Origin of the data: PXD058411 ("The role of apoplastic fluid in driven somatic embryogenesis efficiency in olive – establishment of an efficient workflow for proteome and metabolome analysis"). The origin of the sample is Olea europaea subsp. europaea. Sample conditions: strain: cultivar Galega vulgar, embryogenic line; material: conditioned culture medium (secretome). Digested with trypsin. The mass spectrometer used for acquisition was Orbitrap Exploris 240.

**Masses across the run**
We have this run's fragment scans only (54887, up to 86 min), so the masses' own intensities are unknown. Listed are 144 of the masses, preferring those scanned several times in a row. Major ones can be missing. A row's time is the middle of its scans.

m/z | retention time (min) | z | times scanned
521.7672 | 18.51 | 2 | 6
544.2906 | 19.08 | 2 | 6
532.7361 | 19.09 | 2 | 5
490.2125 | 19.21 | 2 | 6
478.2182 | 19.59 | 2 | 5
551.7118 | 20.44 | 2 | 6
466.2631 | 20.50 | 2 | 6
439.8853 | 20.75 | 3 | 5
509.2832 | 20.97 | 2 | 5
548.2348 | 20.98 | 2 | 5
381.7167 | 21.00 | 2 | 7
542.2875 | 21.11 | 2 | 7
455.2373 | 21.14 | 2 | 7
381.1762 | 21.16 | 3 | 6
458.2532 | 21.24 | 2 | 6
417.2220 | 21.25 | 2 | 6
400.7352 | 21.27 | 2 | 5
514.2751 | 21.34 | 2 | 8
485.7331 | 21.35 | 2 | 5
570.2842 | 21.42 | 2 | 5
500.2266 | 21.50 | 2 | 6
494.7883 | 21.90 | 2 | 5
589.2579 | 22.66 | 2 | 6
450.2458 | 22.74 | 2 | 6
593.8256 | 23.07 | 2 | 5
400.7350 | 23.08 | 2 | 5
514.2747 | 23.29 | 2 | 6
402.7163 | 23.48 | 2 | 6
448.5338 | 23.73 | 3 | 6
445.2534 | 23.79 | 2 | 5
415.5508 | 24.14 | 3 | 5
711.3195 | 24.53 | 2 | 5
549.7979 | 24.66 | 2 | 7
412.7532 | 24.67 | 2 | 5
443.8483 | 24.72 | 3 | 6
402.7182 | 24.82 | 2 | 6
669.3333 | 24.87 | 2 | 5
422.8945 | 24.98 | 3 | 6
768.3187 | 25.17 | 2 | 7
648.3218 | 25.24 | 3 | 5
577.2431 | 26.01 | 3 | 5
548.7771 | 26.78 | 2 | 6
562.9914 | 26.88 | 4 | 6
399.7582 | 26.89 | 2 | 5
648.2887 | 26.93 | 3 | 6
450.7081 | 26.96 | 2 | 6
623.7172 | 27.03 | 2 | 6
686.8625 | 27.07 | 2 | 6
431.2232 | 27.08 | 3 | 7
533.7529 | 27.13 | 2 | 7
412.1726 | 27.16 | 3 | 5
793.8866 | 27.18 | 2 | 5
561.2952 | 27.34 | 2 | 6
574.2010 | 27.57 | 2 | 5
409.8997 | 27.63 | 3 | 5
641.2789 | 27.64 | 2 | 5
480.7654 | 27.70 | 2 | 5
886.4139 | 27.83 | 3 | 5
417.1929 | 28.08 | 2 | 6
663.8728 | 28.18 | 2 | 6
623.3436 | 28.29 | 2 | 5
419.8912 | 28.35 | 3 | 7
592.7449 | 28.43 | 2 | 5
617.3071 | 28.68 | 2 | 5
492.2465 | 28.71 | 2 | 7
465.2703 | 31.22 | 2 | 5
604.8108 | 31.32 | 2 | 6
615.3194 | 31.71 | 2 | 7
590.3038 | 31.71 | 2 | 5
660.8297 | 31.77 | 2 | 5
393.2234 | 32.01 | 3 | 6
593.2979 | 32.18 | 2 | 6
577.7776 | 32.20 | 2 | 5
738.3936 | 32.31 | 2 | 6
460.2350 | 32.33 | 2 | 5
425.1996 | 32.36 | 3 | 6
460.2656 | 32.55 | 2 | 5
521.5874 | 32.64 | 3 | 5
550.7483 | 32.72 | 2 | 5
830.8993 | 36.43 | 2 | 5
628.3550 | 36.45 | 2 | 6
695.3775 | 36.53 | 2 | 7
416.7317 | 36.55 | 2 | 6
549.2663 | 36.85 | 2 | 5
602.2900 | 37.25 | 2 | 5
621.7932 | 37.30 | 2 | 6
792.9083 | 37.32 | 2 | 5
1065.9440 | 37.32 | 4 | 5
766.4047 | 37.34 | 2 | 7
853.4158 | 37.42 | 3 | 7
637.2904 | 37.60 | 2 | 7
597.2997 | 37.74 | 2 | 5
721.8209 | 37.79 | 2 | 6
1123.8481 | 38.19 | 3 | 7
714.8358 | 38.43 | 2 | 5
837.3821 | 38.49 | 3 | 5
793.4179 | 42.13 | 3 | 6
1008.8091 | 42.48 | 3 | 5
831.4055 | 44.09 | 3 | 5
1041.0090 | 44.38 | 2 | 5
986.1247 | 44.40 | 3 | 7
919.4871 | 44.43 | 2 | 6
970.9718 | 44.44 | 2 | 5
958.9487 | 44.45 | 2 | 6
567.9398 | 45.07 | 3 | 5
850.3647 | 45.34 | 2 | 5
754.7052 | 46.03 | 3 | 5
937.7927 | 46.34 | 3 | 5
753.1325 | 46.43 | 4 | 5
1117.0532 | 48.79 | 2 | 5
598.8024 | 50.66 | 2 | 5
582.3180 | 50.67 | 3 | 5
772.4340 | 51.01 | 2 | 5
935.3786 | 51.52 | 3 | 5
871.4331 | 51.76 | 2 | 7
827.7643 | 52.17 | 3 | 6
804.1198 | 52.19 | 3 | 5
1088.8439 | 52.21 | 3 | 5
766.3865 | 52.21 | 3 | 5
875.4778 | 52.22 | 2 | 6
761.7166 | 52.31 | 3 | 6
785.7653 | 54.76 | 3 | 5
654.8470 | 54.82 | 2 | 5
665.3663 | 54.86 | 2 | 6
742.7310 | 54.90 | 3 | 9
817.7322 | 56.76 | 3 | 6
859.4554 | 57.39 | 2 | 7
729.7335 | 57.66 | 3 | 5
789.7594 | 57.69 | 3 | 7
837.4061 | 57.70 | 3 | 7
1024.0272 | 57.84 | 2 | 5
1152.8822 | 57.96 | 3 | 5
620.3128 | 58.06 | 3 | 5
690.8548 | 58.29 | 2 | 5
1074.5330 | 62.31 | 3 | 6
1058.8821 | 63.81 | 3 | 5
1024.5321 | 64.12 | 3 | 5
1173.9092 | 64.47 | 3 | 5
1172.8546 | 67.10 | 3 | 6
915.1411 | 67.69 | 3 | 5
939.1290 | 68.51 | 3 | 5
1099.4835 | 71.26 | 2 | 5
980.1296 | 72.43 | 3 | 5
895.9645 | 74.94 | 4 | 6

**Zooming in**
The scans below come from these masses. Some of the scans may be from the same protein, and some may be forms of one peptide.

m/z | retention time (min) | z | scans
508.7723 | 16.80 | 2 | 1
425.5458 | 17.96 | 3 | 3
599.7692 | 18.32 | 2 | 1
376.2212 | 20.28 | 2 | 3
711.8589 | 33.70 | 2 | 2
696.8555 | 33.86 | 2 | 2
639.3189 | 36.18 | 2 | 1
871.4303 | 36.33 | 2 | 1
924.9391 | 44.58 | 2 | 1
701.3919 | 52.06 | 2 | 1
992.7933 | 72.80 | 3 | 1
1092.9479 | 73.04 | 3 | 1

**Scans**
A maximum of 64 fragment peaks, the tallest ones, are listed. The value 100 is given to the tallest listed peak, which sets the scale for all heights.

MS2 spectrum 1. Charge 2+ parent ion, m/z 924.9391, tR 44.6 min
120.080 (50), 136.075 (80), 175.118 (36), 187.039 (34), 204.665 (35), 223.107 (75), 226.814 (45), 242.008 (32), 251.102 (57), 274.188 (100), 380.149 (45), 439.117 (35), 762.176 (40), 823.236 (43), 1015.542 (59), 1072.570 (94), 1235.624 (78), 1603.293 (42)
Peaks accounted for: 175.118 = y1 +R | 274.188 = y2 +V | 1015.542 = y9 | 1072.570 = y10 +G | 1235.624 = y11 +Y | 251.102 = b2 +SY | 380.149 = b3 +E | 223.107 = a2 | 136.075 = imm(Y)
Suggested sequence: SYEAYYGPLDTSLDVR
ID confidence: 0.90
Protein: Subtilisin-like protease (OLEA9_A082808, A0A8S0UG93)

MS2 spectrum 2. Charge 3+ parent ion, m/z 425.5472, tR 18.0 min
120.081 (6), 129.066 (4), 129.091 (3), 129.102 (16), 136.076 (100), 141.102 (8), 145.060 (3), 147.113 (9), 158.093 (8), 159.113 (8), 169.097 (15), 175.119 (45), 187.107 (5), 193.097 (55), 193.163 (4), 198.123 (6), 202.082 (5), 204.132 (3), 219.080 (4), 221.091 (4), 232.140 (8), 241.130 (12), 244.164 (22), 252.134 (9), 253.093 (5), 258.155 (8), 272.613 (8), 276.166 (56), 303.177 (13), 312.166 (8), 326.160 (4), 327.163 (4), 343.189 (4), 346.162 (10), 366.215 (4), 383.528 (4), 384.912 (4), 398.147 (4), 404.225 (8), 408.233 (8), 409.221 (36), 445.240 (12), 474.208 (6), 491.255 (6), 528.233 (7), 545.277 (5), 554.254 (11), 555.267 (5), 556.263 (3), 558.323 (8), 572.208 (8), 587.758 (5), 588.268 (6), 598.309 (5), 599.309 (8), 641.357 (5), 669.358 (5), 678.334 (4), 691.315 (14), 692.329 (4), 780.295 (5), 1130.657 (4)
Peaks accounted for: 175.119 = y1 +R | 232.140 = y2 +G | 303.177 = y3 +A | 404.225 = y4 +T | 491.255 = y5 +S | 343.189 = b2 +WR | 598.309 = b5 +PSA | 158.093 = y1-NH3 | 588.268 = y6-H2O | 326.160 = b2-NH3
Suggested sequence: WRPSAADSTAGR
ID confidence: 0.99
Protein: Basic endochitinase-like (OLEA9_A087887, A0A8S0PFC4)

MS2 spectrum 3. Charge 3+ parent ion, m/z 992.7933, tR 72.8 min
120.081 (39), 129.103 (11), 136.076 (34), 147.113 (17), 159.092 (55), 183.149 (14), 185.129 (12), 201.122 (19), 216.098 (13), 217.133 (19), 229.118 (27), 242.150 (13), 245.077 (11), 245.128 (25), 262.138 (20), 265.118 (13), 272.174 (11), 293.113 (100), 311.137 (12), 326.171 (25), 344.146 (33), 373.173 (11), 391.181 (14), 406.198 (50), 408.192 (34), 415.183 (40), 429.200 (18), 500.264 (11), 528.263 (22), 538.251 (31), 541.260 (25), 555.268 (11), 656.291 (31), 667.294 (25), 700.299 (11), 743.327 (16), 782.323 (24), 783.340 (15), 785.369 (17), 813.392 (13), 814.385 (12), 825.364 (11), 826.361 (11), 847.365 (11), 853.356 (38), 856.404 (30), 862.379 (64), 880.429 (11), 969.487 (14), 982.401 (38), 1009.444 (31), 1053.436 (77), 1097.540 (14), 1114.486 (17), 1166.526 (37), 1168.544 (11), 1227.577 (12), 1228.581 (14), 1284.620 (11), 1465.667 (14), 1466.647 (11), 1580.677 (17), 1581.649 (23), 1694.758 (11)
Peaks accounted for: 147.113 = y1 +K | 262.138 = y2 +D | 391.181 = y3 +E | 538.251 = y4 +F | 667.294 = y5 +E | 782.323 = y6 +D | 853.356 = y7 +A | 982.401 = y8 +E | 1053.436 = y9 +A | 1166.526 = y10 +L | 1580.677 = y14 | 229.118 = b2 +VE | 344.146 = b3 +D | 415.183 = b4 +A | 528.263 = b5 +I | 785.369 = b7 +EQ | 856.404 = b8 +A | 969.487 = b9 +I | 1097.540 = b10 +Q | 129.103 = y1-H2O | 373.173 = y3-H2O | 201.122 = a2 | 185.129 = int. AI | 242.150 = int. IQ | 245.077 = int. ED | 429.200 = int. EDAI | 120.081 = imm(F) | 159.092 = imm(W)
Suggested sequence: VEDAIEQAIQWLDGNQLAEADEFEDK
ID confidence: 0.99
Protein: Heat shock cognate 70 kDa 2 (OLEA9_A033723, A0A8S0RJZ2)

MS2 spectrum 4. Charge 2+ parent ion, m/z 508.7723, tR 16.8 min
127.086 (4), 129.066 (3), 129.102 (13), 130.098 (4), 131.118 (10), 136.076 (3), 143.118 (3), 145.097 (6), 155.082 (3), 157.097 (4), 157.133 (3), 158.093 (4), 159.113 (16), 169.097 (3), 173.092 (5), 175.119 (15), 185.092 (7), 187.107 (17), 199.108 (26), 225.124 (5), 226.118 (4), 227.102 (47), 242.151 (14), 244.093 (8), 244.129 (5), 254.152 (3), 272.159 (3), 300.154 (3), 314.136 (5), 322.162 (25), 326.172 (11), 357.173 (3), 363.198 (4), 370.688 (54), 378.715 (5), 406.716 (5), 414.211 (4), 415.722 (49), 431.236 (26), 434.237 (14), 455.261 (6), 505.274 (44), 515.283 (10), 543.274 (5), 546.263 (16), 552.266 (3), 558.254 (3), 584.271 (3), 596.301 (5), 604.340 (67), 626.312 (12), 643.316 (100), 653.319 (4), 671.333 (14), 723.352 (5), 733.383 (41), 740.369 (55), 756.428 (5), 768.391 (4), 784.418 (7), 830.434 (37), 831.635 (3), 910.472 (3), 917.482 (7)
Peaks accounted for: 175.119 = y1 +R | 363.198 = y3 +ST | 434.237 = y4 +A | 505.274 = y5 +A | 604.340 = y6 +V | 733.383 = y7 +E | 830.434 = y8 +P | 415.722 = y8 2+ | 187.107 = b2 +VS | 158.093 = y1-NH3 | 406.716 = y8-H2O 2+ | 169.097 = b2-H2O | 159.113 = a2 | 242.151 = int. VAA | 300.154 = int. EVA | 314.136 = int. SPE | 326.172 = int. PEV
Suggested sequence: VSPEVAASTR
ID confidence: 0.99
Protein: Triosephosphate isomerase, cytosolic (OLEA9_A062295, A0A8S0T1S2)

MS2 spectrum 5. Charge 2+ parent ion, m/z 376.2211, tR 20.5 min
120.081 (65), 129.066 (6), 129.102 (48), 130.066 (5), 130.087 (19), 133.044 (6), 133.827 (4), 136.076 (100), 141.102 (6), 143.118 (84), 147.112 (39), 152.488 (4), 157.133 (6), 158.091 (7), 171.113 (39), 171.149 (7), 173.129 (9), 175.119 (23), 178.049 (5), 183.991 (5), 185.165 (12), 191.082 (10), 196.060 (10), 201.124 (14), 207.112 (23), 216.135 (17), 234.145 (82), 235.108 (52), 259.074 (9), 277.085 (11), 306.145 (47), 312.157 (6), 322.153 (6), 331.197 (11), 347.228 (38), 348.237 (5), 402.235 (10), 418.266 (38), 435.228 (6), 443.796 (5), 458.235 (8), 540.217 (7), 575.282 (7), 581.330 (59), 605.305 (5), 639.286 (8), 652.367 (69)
Peaks accounted for: 147.112 = y1 +K | 234.145 = y2 +S | 347.228 = y3 +L | 418.266 = y4 +A | 581.330 = y5 +Y | 652.367 = y6 +A | 171.113 = b2 +VA | 129.102 = y1-H2O | 130.087 = y1-NH3 | 216.135 = y2-H2O | 201.124 = y4-NH3 2+ | 143.118 = a2 | 207.112 = int. AY-CO | 235.108 = int. AY | 306.145 = int. AYA | 136.076 = imm(Y)
Suggested sequence: VAYALSK
ID confidence: 0.99
Protein: Triosephosphate isomerase, cytosolic (OLEA9_A062295, A0A8S0T1S2)

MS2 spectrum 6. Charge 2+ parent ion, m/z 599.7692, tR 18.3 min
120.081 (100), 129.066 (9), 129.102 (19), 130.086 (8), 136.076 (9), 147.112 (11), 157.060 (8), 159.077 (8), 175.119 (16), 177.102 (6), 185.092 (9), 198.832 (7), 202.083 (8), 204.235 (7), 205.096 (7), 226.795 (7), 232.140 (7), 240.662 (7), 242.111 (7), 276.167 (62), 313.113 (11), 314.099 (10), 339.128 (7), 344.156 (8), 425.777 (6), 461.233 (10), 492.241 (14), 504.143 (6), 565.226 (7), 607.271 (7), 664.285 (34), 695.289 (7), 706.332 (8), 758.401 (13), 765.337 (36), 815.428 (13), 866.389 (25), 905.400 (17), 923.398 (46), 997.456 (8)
Peaks accounted for: 175.119 = y1 +R | 276.167 = y2 +T | 492.241 = y4 +TD | 607.271 = y5 +D | 664.285 = y6 +G | 765.337 = y7 +T | 866.389 = y8 +T | 923.398 = y9 +G | 129.066 = b2 +GA | 905.400 = y9-H2O | 159.077 = int. GT | 177.102 = int. FG-CO | 205.096 = int. FG | 120.081 = imm(F)
Suggested sequence: GAFGTTGDTDTR
ID confidence: 0.99
Protein: Basic endochitinase-like (OLEA9_A087887, A0A8S0PFC4)

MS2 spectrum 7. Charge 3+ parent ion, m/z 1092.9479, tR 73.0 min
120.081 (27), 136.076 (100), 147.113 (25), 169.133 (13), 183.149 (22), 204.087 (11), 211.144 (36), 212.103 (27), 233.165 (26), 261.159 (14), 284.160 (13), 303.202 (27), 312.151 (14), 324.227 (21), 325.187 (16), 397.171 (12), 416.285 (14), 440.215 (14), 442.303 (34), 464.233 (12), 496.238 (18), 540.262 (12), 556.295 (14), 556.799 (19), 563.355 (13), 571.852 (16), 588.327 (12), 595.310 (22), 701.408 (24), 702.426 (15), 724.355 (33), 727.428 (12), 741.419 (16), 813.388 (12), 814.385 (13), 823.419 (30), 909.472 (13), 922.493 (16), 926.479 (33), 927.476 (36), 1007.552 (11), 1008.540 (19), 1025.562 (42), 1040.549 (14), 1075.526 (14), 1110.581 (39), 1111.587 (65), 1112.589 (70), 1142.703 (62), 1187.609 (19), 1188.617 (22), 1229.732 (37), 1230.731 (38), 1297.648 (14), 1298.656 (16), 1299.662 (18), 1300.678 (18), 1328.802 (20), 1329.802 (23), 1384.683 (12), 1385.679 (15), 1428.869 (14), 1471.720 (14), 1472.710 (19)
Peaks accounted for: 147.113 = y1 +K | 442.303 = y4 +PVV | 1142.703 = y10 | 571.852 = y10 2+ | 1229.732 = y11 +S | 1328.802 = y12 +V | 741.419 = b7 | 1025.562 = b10 +GQV | 909.472 = b9-NH3 | 1007.552 = b10-H2O | 1008.540 = b10-NH3 | 284.160 = int. VPS | 325.187 = int. QVP | 397.171 = int. PSPD | 496.238 = int. PSPDV | 595.310 = int. PSPDVV | 701.408 = int. PPFVFL | 120.081 = imm(F) | 1230.731 = y11 13C | 1329.802 = y12 13C
Suggested sequence: IVETLNAGQVPSPDVVEVVVSPPFVFLPVVK isolated at M+2
ID confidence: 0.85
Lower-ranked matches: anything else (0.15)
Protein: Triosephosphate isomerase, cytosolic (OLEA9_A062295, A0A8S0T1S2)

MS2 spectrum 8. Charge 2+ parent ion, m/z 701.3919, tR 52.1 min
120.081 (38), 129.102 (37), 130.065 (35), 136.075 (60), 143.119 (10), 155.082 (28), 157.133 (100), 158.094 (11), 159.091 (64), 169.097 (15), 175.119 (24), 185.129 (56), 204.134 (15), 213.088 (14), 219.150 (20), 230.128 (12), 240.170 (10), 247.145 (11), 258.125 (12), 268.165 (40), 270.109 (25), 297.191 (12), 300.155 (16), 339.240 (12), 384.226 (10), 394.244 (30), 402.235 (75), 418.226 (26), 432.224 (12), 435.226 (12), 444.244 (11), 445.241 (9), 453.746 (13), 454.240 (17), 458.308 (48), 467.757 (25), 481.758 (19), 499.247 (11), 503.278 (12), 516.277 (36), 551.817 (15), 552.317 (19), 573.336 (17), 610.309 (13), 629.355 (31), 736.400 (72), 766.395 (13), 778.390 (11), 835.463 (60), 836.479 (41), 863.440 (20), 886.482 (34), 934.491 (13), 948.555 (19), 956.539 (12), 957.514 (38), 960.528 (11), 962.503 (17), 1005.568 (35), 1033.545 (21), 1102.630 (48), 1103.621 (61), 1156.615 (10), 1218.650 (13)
Peaks accounted for: 175.119 = y1 +R | 458.308 = y4 +LGL | 573.336 = y5 +D | 736.400 = y6 +Y | 835.463 = y7 +V | 948.555 = y8 +L | 1005.568 = y9 +G | 1102.630 = y10 +P | 551.817 = y10 2+ | 185.129 = b2 +AL | 300.155 = b3 +D | 158.094 = y1-NH3 | 157.133 = a2 | 268.165 = int. PGL | 270.109 = int. DPG | 136.075 = imm(Y) | 552.317 = y10 2+ 13C
Suggested sequence: ALDPGLVYDLGLR
ID confidence: 0.99
Protein: Subtilisin-like protease (OLEA9_A063053, A0A8S0P9Z5)

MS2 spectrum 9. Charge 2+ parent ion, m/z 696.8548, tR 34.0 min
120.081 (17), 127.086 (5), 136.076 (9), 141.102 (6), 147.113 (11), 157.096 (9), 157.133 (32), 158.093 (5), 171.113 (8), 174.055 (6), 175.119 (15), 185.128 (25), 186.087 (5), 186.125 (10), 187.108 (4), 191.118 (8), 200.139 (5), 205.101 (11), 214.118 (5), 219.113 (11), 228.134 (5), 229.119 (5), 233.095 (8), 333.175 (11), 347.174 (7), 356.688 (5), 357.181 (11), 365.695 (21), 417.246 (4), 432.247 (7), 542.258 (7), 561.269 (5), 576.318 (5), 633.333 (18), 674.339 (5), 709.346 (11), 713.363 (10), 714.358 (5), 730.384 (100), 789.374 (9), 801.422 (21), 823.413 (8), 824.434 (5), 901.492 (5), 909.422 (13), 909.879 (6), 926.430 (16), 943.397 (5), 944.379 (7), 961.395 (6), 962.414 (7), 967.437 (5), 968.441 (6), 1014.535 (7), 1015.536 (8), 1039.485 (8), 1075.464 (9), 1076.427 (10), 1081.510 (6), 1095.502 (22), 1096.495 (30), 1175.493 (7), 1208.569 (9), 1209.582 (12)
Peaks accounted for: 147.113 = y1 +K | 333.175 = y3 +GE | 432.247 = y4 +V | 909.422 = y8 | 1095.502 = y10 +GE | 1208.569 = y11 +L | 185.128 = b2 +AL | 157.133 = a2 | 120.081 = imm(F) | 1209.582 = y11 13C
Suggested sequence: ALLGESNEFVGEK
ID confidence: 0.85
Lower-ranked matches: anything else (0.15)
Protein: Triosephosphate isomerase, cytosolic (OLEA9_A062295, A0A8S0T1S2)

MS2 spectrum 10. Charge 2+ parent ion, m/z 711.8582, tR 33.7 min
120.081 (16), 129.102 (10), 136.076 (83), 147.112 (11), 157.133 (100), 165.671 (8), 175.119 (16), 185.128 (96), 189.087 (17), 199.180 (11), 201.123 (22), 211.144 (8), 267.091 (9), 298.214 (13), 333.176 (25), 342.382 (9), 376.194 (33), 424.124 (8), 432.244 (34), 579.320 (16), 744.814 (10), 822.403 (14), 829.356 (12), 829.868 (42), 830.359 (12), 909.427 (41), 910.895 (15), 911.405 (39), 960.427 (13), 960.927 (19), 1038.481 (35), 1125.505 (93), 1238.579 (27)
Peaks accounted for: 147.112 = y1 +K | 333.176 = y3 +GE | 432.244 = y4 +V | 579.320 = y5 +F | 822.403 = y7 +NE | 909.427 = y8 +S | 1038.481 = y9 +E | 1125.505 = y10 +S | 1238.579 = y11 +L | 185.128 = b2 +AL | 298.214 = b3 +L | 129.102 = y1-H2O | 157.133 = a2 | 201.123 = int. LS | 120.081 = imm(F)
Suggested sequence: ALLSESNEFVGEK
ID confidence: 0.99
Protein: a variant or close relative of Triosephosphate isomerase, cytosolic (OLEA9_A062295, A0A8S0T1S2)

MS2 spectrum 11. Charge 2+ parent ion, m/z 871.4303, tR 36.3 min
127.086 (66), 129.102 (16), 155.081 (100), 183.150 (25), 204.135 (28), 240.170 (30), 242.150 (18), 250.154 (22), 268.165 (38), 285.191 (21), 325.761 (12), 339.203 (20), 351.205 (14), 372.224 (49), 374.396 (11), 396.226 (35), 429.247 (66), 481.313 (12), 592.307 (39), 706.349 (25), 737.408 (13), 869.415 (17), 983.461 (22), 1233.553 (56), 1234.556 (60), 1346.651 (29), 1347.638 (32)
Peaks accounted for: 204.135 = y2 +GK | 372.224 = y4 +PA | 429.247 = y5 +G | 592.307 = y6 +Y | 706.349 = y7 +N | 869.415 = y8 +Y | 983.461 = y9 +N | 1233.553 = y11 +SY | 1346.651 = y12 +I | 155.081 = b2 +GP | 268.165 = b3 +I | 396.226 = b4 +Q | 129.102 = y1-H2O | 250.154 = b3-H2O | 127.086 = a2 | 240.170 = a3 | 242.150 = int. IQ | 339.203 = int. PIQ | 1234.556 = y11 13C
Suggested sequence: GPIQISYNYNYGPAGK
ID confidence: 0.99
Protein: a variant or close relative of Basic endochitinase-like (OLEA9_A087887, A0A8S0PFC4)

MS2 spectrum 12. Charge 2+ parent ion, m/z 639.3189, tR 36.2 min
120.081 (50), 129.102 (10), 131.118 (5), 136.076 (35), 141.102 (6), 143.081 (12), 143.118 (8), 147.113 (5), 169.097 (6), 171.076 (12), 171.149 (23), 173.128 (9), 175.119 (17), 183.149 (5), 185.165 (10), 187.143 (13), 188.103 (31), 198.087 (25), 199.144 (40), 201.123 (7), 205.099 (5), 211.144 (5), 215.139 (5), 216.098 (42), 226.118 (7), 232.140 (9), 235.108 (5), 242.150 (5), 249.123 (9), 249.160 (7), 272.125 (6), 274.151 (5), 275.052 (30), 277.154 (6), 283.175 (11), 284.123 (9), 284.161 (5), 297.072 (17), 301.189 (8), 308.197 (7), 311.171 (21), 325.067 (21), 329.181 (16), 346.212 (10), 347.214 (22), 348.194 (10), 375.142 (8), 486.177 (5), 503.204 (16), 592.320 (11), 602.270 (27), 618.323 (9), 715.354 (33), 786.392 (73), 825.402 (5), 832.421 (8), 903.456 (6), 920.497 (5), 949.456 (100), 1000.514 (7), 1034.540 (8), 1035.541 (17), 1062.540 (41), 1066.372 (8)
Peaks accounted for: 175.119 = y1 +R | 232.140 = y2 +G | 618.323 = y6 | 832.421 = y8 +DV | 903.456 = y9 +A | 1000.514 = y10 +P | 249.123 = a2 | 120.081 = imm(F)
Suggested sequence: EFPADVTLGDGR isolated at M+1
ID confidence: 0.70
Lower-ranked matches: anything else (0.30)
Protein: Subtilisin-like protease (OLEA9_A063053, A0A8S0P9Z5), if the peptide is right

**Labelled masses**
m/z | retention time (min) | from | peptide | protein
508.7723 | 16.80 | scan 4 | VSPEVAASTR | Triosephosphate isomerase, cytosolic (A0A8S0T1S2)
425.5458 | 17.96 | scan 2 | WRPSAADSTAGR | Basic endochitinase-like (A0A8S0PFC4)
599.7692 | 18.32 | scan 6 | GAFGTTGDTDTR | Basic endochitinase-like (A0A8S0PFC4)
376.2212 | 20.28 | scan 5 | VAYALSK | Triosephosphate isomerase, cytosolic (A0A8S0T1S2)
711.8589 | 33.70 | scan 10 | ALLSESNEFVGEK | a variant or close relative of Triosephosphate isomerase, cytosolic (A0A8S0T1S2)
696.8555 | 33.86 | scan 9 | ALLGESNEFVGEK | Triosephosphate isomerase, cytosolic (A0A8S0T1S2)
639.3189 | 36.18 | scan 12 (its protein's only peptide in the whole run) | EFPADVTLGDGR isolated at M+1 (uncertain) | Subtilisin-like protease (A0A8S0P9Z5), if the peptide is right (rests on one peptide)
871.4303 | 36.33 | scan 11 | GPIQISYNYNYGPAGK | a variant or close relative of Basic endochitinase-like (A0A8S0PFC4)
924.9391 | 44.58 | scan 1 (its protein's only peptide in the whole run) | SYEAYYGPLDTSLDVR | Subtilisin-like protease (A0A8S0UG93) (rests on one peptide)
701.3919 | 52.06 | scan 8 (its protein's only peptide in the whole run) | ALDPGLVYDLGLR | Subtilisin-like protease (A0A8S0P9Z5) (rests on one peptide)
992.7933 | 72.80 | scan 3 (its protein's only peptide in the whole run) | VEDAIEQAIQWLDGNQLAEADEFEDK | Heat shock cognate 70 kDa 2 (A0A8S0RJZ2) (rests on one peptide)
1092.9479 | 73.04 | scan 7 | IVETLNAGQVPSPDVVEVVVSPPFVFLPVVK isolated at M+2 | Triosephosphate isomerase, cytosolic (A0A8S0T1S2)

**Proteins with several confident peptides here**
- Scans 2, 6 and 11: 3 peptides of Basic endochitinase-like (OLEA9_A087887, A0A8S0PFC4) or of its close relatives.
- Scans 4, 5, 7, 9 and 10: 5 peptides of Triosephosphate isomerase, cytosolic (OLEA9_A062295, A0A8S0T1S2) or of its close relatives.